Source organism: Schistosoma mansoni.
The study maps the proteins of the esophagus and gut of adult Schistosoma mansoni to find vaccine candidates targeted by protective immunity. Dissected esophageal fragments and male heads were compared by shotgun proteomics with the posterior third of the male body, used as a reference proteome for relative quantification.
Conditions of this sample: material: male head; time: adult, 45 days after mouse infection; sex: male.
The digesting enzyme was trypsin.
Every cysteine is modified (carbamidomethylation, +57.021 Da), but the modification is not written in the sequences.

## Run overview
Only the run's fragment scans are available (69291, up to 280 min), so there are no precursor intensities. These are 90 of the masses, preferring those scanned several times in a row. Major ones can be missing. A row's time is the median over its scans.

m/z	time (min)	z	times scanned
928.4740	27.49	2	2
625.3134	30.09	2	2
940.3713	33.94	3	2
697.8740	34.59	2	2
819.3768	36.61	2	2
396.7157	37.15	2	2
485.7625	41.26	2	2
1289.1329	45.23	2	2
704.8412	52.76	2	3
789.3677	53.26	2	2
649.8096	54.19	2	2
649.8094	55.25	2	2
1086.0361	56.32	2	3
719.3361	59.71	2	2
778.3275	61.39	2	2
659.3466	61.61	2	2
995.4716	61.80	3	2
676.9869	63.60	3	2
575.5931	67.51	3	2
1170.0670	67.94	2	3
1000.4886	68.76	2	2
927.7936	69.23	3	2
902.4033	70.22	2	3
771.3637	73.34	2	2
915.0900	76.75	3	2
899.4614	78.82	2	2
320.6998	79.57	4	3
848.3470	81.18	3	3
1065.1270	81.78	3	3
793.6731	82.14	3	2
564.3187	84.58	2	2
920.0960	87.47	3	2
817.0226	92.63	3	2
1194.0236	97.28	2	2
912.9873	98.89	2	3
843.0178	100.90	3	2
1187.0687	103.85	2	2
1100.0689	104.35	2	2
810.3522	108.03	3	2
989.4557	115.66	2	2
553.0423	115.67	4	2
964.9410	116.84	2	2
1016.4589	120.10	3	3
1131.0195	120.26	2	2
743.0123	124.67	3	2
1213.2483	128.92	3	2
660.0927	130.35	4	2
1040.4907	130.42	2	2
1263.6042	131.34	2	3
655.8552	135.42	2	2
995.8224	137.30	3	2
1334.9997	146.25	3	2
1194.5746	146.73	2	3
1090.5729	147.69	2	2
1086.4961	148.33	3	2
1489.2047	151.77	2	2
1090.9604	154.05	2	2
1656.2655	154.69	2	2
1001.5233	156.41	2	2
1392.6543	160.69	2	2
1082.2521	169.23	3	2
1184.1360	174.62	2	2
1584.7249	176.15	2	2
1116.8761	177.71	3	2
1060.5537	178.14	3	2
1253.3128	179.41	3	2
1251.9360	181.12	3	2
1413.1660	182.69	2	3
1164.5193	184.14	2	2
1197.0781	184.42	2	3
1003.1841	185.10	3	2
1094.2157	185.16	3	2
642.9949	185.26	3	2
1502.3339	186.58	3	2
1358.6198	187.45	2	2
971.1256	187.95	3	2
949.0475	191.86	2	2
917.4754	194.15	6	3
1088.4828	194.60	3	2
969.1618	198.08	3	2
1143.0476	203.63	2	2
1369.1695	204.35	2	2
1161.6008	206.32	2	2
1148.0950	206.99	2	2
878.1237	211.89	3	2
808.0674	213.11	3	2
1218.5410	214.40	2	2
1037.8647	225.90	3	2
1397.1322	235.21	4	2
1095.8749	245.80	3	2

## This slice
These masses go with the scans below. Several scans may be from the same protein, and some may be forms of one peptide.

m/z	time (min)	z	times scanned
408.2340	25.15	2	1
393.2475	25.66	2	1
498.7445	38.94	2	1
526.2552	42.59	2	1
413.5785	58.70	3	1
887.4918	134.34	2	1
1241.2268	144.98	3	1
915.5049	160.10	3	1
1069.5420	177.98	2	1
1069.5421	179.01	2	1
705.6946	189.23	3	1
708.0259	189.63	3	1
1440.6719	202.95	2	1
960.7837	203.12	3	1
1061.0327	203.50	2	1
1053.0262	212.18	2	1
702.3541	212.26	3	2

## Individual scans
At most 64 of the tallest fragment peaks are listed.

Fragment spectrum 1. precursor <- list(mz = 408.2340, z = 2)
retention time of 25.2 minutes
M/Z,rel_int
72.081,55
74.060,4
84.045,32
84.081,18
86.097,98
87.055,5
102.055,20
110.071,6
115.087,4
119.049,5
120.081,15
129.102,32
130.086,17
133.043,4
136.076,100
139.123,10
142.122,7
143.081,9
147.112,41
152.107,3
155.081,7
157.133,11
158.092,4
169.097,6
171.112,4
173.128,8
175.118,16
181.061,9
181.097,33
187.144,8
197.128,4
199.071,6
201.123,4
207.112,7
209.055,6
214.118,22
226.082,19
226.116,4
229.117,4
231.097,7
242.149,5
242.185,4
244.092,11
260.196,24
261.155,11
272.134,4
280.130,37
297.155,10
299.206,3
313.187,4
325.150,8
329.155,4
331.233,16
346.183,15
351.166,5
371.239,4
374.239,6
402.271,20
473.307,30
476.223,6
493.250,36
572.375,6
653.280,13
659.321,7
Match: ENVAAALK
Confidence in the match: near certain
Source protein: Calponin (G4LUS0)
Peak labels:
imm(V)	72.081
imm(E-H2O)	84.045
imm(K-NH3)	84.081
imm(L/I)	86.097
imm(N)	87.055
a1	102.055
y1-H2O	129.102
y1-NH3	130.086
y1	147.112
AAA internal	214.118
b2-H2O	226.082
VAA internal	242.149
y2-H2O	242.185
b2	244.092
y2	260.196
VAAA internal	313.187
b3-H2O	325.150
y3	331.233
y4	402.271
y5	473.307
y6	572.375

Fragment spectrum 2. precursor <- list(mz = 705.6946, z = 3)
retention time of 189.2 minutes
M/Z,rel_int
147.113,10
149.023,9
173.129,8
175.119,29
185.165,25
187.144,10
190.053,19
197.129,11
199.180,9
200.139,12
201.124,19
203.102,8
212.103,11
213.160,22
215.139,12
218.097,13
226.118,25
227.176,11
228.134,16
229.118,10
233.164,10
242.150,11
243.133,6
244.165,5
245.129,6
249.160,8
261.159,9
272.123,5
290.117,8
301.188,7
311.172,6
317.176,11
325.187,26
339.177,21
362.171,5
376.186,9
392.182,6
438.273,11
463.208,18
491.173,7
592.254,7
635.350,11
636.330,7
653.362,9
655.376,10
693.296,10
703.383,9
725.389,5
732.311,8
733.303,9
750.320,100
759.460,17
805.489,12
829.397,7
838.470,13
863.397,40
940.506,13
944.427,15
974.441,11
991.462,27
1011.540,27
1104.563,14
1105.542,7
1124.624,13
Match: NMPQVLNTLLQLGTECQR
Confidence in the match: very likely
Source protein: Calponin (G4LUS0)
Peak labels:
y1	175.119
a2	218.097
PQV internal	325.187
PQVL internal	438.273
y3	463.208
y4	592.254
PQVLNT internal	653.362
y5	693.296
y6-H2O	732.311
y6-NH3	733.303
y6	750.320
y7	863.397
y8-NH3	974.441
y8	991.462
b9	1011.540
y9	1104.563
b10	1124.624

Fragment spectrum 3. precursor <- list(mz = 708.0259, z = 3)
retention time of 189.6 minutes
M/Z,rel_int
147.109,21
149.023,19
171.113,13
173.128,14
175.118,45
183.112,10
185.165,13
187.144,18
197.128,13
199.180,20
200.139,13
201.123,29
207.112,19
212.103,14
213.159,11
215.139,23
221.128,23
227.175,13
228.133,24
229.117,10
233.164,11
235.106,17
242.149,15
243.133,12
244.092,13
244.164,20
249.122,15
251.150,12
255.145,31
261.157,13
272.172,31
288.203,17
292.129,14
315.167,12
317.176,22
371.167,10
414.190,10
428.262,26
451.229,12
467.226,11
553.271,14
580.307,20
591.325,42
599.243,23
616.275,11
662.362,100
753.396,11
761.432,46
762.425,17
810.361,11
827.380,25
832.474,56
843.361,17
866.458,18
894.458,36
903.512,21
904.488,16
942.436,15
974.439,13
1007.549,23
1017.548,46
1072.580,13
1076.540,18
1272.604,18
Match: QMENIQTFLNAAVAYGVPR
Confidence in the match: very likely
Source protein: Calponin (G4LUS0)
Peak labels:
AV internal	171.113
y1	175.118
VP internal	197.128
NI-CO internal	200.139
AY-CO internal	207.112
TF-CO internal	221.128
NI internal	228.133
AY internal	235.106
IQ internal	242.149
EN internal	244.092
TF internal	249.122
y2-NH3	255.145
y2	272.172
AYG internal	292.129
y4	428.262
y5	591.325
b5	616.275
y6	662.362
y7	761.432
b7-H2O	827.380
y8	832.474
y9	903.512
b8-H2O	974.439
y10	1017.548
b11-H2O	1272.604

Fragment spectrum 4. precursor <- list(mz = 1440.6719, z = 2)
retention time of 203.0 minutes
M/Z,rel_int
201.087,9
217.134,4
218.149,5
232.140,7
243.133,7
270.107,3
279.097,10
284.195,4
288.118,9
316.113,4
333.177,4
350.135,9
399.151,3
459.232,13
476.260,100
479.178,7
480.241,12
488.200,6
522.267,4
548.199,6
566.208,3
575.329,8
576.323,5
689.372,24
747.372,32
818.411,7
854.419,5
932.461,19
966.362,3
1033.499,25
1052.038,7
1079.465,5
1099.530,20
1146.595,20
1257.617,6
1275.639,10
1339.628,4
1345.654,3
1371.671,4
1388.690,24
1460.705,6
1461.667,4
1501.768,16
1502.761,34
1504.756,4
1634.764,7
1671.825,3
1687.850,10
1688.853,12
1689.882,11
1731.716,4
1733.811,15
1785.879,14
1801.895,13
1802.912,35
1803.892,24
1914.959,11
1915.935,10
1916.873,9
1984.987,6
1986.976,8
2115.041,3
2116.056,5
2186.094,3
Match: YDAESEAEAINWLNQLTNENVPFGR
Confidence in the match: near certain
Source protein: Calponin (G4LUS0)
Peak labels:
AE internal	201.087
y2	232.140
AES-H2O internal	270.107
b2	279.097
AES internal	288.118
DAE internal	316.113
b3	350.135
y4-NH3	459.232
y4	476.260
b4	479.178
b5-H2O	548.199
b5	566.208
y5	575.329
y6	689.372
y7	818.411
y8	932.461
b9	966.362
y9	1033.499
b10	1079.465
y10	1146.595
y11-NH3	1257.617
y12-NH3	1371.671
y12	1388.690
y13	1501.768
y14	1687.850
y14 isotope	1688.853
y15	1801.895
y16	1914.959
y18	2115.041
y18 isotope	2116.056
y19	2186.094

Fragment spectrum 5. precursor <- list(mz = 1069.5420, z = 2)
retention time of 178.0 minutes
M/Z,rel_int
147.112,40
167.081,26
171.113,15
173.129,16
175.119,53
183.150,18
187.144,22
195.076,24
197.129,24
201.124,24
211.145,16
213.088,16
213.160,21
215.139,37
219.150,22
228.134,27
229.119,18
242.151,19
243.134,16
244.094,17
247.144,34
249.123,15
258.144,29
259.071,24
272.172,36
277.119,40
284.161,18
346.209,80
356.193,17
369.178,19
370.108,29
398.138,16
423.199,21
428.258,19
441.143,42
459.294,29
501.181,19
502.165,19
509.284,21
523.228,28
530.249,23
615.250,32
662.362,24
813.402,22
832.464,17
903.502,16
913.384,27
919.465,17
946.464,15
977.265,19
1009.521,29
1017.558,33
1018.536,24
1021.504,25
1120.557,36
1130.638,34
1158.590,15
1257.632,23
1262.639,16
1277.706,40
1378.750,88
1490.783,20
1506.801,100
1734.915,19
Relative to scan 3, this peptide measures about 16.01 Da heavier. The peaks in common include that scan's y1, y2, y4, y6, y8, y9 and y10.
Match: QM[Oxidation]ENIQTFLNAAVAYGVPR
Confidence in the match: near certain
Source protein: Calponin (G4LUS0)
Peak labels:
y1	175.119
AAV internal	242.151
b2-NH3	259.071
y2	272.172
NIQ internal	356.193
y4	428.258
b4-H2O	501.181
b4-NH3	502.165
y10++	509.284
b5-NH3	615.250
y6	662.362
y8	832.464
y9	903.502
y10	1017.558
y11	1130.638
y12	1277.706
y13	1378.750
y14	1506.801

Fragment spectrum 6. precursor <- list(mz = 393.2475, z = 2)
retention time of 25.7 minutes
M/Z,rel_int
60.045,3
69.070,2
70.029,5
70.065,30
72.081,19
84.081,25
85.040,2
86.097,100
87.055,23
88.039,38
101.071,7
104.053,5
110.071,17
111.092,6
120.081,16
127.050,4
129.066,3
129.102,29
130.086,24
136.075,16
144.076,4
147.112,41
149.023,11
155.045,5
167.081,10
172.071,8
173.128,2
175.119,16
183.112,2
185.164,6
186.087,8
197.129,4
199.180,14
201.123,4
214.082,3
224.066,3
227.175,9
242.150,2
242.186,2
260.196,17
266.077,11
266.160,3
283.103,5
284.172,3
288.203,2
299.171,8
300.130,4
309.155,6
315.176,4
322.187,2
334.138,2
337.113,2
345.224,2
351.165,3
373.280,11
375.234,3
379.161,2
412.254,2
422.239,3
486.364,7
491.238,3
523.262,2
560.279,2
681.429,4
Match: NGQILIK
Confidence in the match: near certain
Source protein: Calponin (G4LUS0)
Peak labels:
imm(K-NH3)	84.081
imm(L/I)	86.097
a1	87.055
imm(Q)	101.071
y1-H2O	129.102
y1-NH3	130.086
a2	144.076
y1	147.112
b2-NH3	155.045
b2	172.071
y2-H2O	242.186
y2	260.196
b3-NH3	283.103
GQI internal	299.171
b3	300.130
y3	373.280
GQIL internal	412.254
y4	486.364

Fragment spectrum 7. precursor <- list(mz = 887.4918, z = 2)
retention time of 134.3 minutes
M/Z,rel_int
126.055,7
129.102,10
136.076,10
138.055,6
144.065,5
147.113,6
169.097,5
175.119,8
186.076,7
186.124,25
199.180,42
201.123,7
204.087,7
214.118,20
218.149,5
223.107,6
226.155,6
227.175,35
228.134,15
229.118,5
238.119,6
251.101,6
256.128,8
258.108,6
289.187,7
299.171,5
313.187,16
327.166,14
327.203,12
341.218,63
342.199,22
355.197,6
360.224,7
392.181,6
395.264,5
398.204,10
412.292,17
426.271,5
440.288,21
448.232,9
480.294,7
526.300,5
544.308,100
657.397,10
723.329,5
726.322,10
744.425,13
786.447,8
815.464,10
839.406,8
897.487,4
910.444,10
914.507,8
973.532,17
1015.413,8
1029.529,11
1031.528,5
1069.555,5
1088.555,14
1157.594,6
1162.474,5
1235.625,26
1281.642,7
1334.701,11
Match: LINVVFDGTASLPSAAAK
Confidence in the match: near certain
Source protein: Calponin (G4LUS0)
Peak labels:
y1-H2O	129.102
y1	147.113
NV-CO internal	186.124
a2	199.180
y2-NH3	201.123
NV internal	214.118
y2	218.149
b2	227.175
IN internal	228.134
PSA-H2O internal	238.119
PSA internal	256.128
y3	289.187
NVV internal	313.187
PSAA internal	327.166
INV internal	327.203
b3	341.218
y4	360.224
PSAAA internal	398.204
a4	412.292
INVV internal	426.271
b4	440.288
y6-H2O	526.300
y6	544.308
y7	657.397
y8	744.425
y9	815.464
y11	973.532
y12	1088.555
y13	1235.625
y14	1334.701

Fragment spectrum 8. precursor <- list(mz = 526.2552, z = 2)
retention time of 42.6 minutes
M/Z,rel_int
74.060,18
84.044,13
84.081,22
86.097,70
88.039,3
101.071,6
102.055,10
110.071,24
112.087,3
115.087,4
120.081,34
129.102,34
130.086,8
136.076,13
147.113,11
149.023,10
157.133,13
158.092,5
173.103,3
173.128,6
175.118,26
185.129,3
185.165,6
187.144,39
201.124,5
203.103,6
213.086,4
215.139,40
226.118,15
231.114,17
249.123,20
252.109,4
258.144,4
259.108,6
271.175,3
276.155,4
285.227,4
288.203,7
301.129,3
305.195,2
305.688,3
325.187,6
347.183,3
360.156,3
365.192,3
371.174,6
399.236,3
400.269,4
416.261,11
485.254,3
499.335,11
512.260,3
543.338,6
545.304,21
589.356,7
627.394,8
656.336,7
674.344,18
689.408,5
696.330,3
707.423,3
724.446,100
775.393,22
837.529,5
Match: EFTEEQLR
Confidence in the match: near certain
Source protein: Calponin (G4LUS0)
Peak labels:
imm(T)	74.060
imm(E-H2O)	84.044
imm(L/I)	86.097
imm(Q)	101.071
a1	102.055
imm(R-NH3)	112.087
imm(F)	120.081
y1-NH3	158.092
y1	175.118
a2	249.123
b2-H2O	259.108
y2-NH3	271.175
y2	288.203
b3-H2O	360.156
y3-NH3	399.236
y3	416.261
y4	545.304
y5-H2O	656.336
y5	674.344
y6	775.393
Apparently also in the isolation window: TLIPQVKPR (2+, m/z 526.33): b2 215.139, y3 400.269, y4 499.335, y5 627.394, y6 724.446, y7 837.529

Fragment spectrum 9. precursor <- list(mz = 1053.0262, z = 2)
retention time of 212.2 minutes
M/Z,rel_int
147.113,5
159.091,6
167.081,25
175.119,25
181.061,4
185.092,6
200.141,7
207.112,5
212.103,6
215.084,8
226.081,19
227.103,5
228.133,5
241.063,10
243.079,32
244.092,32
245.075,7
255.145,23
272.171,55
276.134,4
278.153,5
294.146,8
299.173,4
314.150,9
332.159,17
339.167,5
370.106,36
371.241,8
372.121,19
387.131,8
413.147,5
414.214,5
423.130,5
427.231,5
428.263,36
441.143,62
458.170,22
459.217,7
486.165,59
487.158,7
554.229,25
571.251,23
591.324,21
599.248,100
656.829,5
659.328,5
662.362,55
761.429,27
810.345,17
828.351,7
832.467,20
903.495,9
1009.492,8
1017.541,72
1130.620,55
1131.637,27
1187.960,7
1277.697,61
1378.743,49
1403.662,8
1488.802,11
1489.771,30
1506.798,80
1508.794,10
Against scan 3, this peptide measures about 17.02 Da lighter. Recurring here: that scan's y2, y4, y5, y6, y7, y8, y9 and y10. Shifted by that mass: that scan's b5 to 599.248.
Match: [Gln->pyro-Glu]-QMENIQTFLNAAVAYGVPR
Confidence in the match: near certain
Source protein: Calponin (G4LUS0)
Peak labels:
y1	175.119
NI-CO internal	200.141
a2	215.084
EN-H2O internal	226.081
NI internal	228.133
b2	243.079
EN internal	244.092
y2-NH3	255.145
y2	272.171
LNA internal	299.173
y3	371.241
b3	372.121
y4	428.263
a4	458.170
b4	486.165
a5	571.251
y5	591.324
b5	599.248
y6	662.362
y7	761.429
b7-H2O	810.345
b7	828.351
y8	832.467
y9	903.495
y10	1017.541
y11	1130.620
y12	1277.697
y13	1378.743
y14-H2O	1488.802
y14-NH3	1489.771
y14	1506.798

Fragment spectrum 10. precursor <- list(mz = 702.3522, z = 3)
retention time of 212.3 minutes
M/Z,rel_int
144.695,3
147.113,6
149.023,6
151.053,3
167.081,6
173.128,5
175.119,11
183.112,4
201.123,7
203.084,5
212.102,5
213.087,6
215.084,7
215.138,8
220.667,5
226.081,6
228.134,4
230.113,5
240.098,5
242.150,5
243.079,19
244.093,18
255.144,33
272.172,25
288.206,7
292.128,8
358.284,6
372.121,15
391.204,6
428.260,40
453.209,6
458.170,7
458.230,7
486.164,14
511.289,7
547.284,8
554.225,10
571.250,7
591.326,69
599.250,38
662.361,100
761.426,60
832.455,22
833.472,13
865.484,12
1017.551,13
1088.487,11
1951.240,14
Same neutral mass as scan 9, in a different charge state and at about the same time. Shared peaks include that scan's y1, y2, y4, y5, y6, y7, y8 and y10.
Match: [Gln->pyro-Glu]-QMENIQTFLNAAVAYGVPR
Confidence in the match: near certain
Source protein: Calponin (G4LUS0)
Peak labels:
y1	175.119
QT-H2O internal	212.102
a2	215.084
EN-H2O internal	226.081
NI internal	228.134
QT internal	230.113
IQ internal	242.150
b2	243.079
EN internal	244.093
y2-NH3	255.144
y2	272.172
AYG internal	292.128
b3	372.121
y4	428.260
a4	458.170
b4	486.164
a5	571.250
y5	591.326
b5	599.250
y6	662.361
y7	761.426
y8	832.455
y10	1017.551

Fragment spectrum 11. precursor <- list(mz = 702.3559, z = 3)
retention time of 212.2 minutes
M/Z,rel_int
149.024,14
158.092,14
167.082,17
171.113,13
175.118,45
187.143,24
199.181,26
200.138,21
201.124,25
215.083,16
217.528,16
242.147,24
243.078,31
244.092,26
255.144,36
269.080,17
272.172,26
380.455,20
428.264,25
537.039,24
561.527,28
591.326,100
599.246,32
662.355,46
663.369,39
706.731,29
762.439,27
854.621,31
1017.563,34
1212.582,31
Same neutral mass as scan 9, in a different charge state and at about the same time. Shared peaks include scan 9's b2, b5, y1, y2, y4, y5, y6 and y10.
Match: [Gln->pyro-Glu]-QMENIQTFLNAAVAYGVPR
Confidence in the match: very likely
Source protein: Calponin (G4LUS0)
Peak labels:
y1-NH3	158.092
AV internal	171.113
y1	175.118
a2	215.083
b2	243.078
EN internal	244.092
y2-NH3	255.144
y2	272.172
y4	428.264
y5	591.326
b5	599.246
y6	662.355
y10	1017.563

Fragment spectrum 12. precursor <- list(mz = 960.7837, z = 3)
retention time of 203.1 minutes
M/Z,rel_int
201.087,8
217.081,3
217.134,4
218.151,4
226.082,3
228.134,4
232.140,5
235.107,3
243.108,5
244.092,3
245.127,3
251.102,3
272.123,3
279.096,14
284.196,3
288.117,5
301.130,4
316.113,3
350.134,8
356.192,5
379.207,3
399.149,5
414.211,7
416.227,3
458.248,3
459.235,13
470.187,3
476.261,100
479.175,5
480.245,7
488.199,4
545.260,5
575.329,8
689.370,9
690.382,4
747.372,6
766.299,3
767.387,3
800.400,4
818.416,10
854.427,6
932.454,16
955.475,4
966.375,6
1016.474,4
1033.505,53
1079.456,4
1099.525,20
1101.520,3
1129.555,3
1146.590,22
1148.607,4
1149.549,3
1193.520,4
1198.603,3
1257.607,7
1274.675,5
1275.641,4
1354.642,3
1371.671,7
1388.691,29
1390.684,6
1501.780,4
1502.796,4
Same neutral mass as scan 4, at another charge and at about the same time. Recurring here: that scan's y5, y6, y7, y8, y9, y10, y12 and y13.
Match: YDAESEAEAINWLNQLTNENVPFGR
Confidence in the match: near certain
Source protein: Calponin (G4LUS0)
Peak labels:
AE internal	201.087
ES internal	217.081
PF-CO internal	217.134
NE-H2O internal	226.082
IN internal	228.134
y2	232.140
NQ internal	243.108
NE internal	244.092
PF internal	245.127
a2	251.102
AEA internal	272.123
b2	279.096
AES internal	288.117
NW internal	301.130
DAE internal	316.113
b3	350.134
LNQ internal	356.192
y3	379.207
INW internal	414.211
y4-H2O	458.248
y4-NH3	459.235
y4	476.261
b4	479.175
y5	575.329
y6	689.370
b7	766.299
y7-H2O	800.400
y7	818.416
y8	932.454
b9	966.375
y9-NH3	1016.474
y9	1033.505
b10	1079.456
y10-NH3	1129.555
y10	1146.590
y20-NH3++	1149.549
y11-NH3	1257.607
y12-NH3	1371.671
y12	1388.691
y13	1501.780

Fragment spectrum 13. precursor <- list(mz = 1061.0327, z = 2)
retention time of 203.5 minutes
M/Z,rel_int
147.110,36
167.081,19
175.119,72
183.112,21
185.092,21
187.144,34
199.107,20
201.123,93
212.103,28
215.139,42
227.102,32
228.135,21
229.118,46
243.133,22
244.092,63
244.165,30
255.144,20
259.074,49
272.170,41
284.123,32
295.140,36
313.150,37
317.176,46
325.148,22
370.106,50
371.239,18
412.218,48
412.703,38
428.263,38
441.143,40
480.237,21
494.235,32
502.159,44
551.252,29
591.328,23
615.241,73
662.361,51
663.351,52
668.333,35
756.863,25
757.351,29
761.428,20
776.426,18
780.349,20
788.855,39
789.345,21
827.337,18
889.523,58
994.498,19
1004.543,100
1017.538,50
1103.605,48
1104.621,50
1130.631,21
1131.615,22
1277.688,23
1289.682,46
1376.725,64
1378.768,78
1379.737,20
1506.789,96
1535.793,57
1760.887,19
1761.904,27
Against scan 11, this peptide measures about 16.00 Da heavier. Shared peaks include that scan's y1, y2, y4, y5 and y6. Moved by the same mass: that scan's b5 to 615.241.
Match: [Gln->pyro-Glu]-QM[Oxidation]ENIQTFLNAAVAYGVPR
Confidence in the match: very likely
Source protein: Calponin (G4LUS0)
Peak labels:
y1	175.119
y2-NH3	255.144
b2	259.074
y2	272.170
b3-H2O	370.106
y3	371.239
y4	428.263
b4	502.159
y5	591.328
b5	615.241
y6	662.361
y7	761.428
b7-CH4SO	780.349
y10	1017.538
y11	1130.631
y12	1277.688
y14	1506.789

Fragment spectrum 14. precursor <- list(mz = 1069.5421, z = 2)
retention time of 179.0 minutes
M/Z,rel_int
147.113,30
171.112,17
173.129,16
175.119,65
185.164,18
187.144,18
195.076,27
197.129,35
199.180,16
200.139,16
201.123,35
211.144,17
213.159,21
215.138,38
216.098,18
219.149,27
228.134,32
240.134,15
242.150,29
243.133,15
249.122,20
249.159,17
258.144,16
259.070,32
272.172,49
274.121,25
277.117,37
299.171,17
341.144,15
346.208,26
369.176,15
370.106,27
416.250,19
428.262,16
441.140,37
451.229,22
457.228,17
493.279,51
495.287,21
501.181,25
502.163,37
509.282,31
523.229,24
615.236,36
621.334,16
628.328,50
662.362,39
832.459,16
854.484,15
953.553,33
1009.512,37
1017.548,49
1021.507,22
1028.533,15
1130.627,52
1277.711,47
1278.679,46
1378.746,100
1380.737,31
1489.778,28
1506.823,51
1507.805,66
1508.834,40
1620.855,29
Same precursor as scan 5. Recurring here: scan 5's y1, y2, y4, y6, y10, y10++, y11 and y13.
Match: QM[Oxidation]ENIQTFLNAAVAYGVPR
Confidence in the match: near certain
Source protein: Calponin (G4LUS0)
Peak labels:
y1	175.119
AAV internal	242.150
y2	272.172
LNA internal	299.171
b3-CH4SO	341.144
y4	428.262
b4-H2O	501.181
b4-NH3	502.163
y10++	509.282
y6	662.362
y10	1017.548
y11	1130.627
y13	1378.746
y14-NH3	1489.778

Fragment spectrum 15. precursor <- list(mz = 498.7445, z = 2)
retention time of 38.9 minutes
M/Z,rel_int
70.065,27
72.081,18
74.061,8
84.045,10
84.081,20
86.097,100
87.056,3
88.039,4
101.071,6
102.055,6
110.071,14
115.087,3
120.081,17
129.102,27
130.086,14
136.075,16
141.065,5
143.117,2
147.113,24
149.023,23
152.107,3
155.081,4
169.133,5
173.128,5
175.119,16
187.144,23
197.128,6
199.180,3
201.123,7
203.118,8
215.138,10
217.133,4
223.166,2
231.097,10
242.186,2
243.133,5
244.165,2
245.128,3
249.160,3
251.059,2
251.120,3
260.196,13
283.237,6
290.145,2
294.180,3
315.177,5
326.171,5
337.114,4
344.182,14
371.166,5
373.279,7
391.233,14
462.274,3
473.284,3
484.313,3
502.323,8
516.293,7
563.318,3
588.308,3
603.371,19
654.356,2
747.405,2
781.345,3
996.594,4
Match: ANTM[Oxidation]TAPFK
Confidence in the match: near certain
Source protein: Calponin (G4LUS0)
Peak labels:
imm(P)	70.065
imm(T)	74.061
imm(K-NH3)	84.081
imm(N)	87.056
imm(F)	120.081
y1-H2O	129.102
y1-NH3	130.086
y1	147.113
y2	294.180
y3	391.233
y4	462.274
y5	563.318
y7-CH4SO	747.405

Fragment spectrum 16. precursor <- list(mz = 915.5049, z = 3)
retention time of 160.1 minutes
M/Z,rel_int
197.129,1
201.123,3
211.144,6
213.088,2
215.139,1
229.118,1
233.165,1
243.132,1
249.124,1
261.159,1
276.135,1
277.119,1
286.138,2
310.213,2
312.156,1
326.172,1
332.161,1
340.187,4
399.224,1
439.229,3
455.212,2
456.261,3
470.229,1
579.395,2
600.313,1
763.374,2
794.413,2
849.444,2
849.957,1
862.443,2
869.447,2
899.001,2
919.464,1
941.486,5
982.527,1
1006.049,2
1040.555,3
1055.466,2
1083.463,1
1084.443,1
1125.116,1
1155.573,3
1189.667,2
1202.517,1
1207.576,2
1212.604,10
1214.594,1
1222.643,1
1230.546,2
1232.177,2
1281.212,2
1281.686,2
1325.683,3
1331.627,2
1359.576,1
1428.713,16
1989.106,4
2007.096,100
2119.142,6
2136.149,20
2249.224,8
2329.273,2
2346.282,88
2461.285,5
Match: IAVDPLEPLVLRPPVGSEVYGSPPSR
Confidence in the match: very likely
Source protein: DIF_8 (B8Y6H6)
Peak labels:
PV internal	197.129
EV-CO internal	201.123
PL internal	211.144
DP internal	213.088
LE-CO internal	215.139
EV internal	229.118
LE internal	243.132
AVD internal	286.138
PLV internal	310.213
VDP internal	312.156
DPL internal	326.172
PLE internal	340.187
b4	399.224
y4-NH3	439.229
DPLE internal	455.212
y4	456.261
PLVLR internal	579.395
y6	600.313
y7	763.374
y16++	849.444
y8	862.443
y17++	899.001
y21++	1125.116
y23-NH3++	1222.643
y14	1428.713
y19-H2O	1989.106
y19	2007.096
y20-NH3	2119.142
y20	2136.149
y21	2249.224
y22-NH3	2329.273
y22	2346.282
y23	2461.285

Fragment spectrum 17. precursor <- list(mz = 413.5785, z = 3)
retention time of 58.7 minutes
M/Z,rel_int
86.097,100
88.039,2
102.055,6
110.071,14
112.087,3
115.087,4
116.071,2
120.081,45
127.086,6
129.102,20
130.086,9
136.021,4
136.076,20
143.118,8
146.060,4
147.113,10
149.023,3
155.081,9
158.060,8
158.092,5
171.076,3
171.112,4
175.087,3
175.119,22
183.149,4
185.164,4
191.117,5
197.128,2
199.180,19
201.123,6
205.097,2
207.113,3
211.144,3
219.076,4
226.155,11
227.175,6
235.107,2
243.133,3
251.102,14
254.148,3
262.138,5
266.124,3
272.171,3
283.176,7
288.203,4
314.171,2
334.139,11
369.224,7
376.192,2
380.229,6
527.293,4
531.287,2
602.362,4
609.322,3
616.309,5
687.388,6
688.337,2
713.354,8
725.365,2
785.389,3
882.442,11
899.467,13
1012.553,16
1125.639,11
Match: ILLPDRENIR
Confidence in the match: near certain
Source protein: DIF_8 (B8Y6H6)
Peak labels:
imm(L/I)	86.097
imm(D)	88.039
imm(E)	102.055
imm(R-NH3)	112.087
y1-NH3	158.092
y1	175.119
LP-CO internal	183.149
a2	199.180
LP internal	211.144
b2	227.175
y2	288.203
y4	531.287
y5	687.388
y6-NH3	785.389
y7-NH3	882.442
y7	899.467
y8	1012.553
y9	1125.639

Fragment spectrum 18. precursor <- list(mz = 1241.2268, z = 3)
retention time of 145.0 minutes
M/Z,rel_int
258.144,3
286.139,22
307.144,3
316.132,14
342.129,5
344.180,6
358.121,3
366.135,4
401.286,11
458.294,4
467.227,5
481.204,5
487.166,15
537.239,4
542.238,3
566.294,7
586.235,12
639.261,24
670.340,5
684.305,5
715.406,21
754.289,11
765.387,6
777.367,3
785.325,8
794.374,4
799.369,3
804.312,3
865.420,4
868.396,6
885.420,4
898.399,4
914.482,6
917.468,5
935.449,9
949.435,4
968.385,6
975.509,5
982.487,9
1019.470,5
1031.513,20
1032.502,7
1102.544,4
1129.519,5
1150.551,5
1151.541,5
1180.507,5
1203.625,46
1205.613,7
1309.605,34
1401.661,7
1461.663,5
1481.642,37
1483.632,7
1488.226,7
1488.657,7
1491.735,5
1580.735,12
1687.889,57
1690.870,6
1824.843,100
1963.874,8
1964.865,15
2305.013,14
Match: GDIM[Oxidation]PAM[Oxidation]PDESLKPGNPDPFVGDYDNSDQADILR
Confidence in the match: very likely
Source protein: DIF_8 (B8Y6H6)
Peak labels:
a3	258.144
b3	286.139
M[Oxidation]PA internal	316.132
PDE internal	342.129
y3	401.286
PGNPD internal	481.204
PDESLK internal	670.340
b7-CH4SO	684.305
y6	715.406
b15-H2O++	777.367
y8	917.468
b18++	949.435
y9	1031.513
y10-NH3	1129.519
y11	1309.605
y13	1481.642
y14	1580.735
y16	1824.843
y21	2305.013

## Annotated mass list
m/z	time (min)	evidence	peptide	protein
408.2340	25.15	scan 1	ENVAAALK	Calponin (G4LUS0)
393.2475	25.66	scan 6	NGQILIK	Calponin (G4LUS0)
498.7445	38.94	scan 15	ANTM[Oxidation]TAPFK	Calponin (G4LUS0)
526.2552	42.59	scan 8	EFTEEQLR	Calponin (G4LUS0)
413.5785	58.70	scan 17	ILLPDRENIR	DIF_8 (B8Y6H6)
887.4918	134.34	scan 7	LINVVFDGTASLPSAAAK	Calponin (G4LUS0)
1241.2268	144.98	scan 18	GDIM[Oxidation]PAM[Oxidation]PDESLKPGNPDPFVGDYDNSDQADILR	DIF_8 (B8Y6H6)
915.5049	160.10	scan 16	IAVDPLEPLVLRPPVGSEVYGSPPSR	DIF_8 (B8Y6H6)
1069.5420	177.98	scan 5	QM[Oxidation]ENIQTFLNAAVAYGVPR	Calponin (G4LUS0)
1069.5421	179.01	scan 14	QM[Oxidation]ENIQTFLNAAVAYGVPR	Calponin (G4LUS0)
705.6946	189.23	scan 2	NMPQVLNTLLQLGTECQR	Calponin (G4LUS0)
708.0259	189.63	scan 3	QMENIQTFLNAAVAYGVPR	Calponin (G4LUS0)
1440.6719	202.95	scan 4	YDAESEAEAINWLNQLTNENVPFGR	Calponin (G4LUS0)
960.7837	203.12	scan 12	YDAESEAEAINWLNQLTNENVPFGR	Calponin (G4LUS0)
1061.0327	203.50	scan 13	[Gln->pyro-Glu]-QM[Oxidation]ENIQTFLNAAVAYGVPR	Calponin (G4LUS0)
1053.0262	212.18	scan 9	[Gln->pyro-Glu]-QMENIQTFLNAAVAYGVPR	Calponin (G4LUS0)
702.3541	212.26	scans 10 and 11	[Gln->pyro-Glu]-QMENIQTFLNAAVAYGVPR	Calponin (G4LUS0)

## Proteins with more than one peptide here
- Scans 1, 2, 3, 4, 5, 6, 7, 8, 9, 10, 11, 12, 13, 14 and 15: 8 peptides of Calponin (G4LUS0). These scans cover residues 22-79, 86-113, 127-144 and 163-170 of its 361 residues.
- Scans 16, 17 and 18: 3 peptides of DIF_8 (B8Y6H6). These scans cover residues 18-43 and 227-270 of its 328 residues.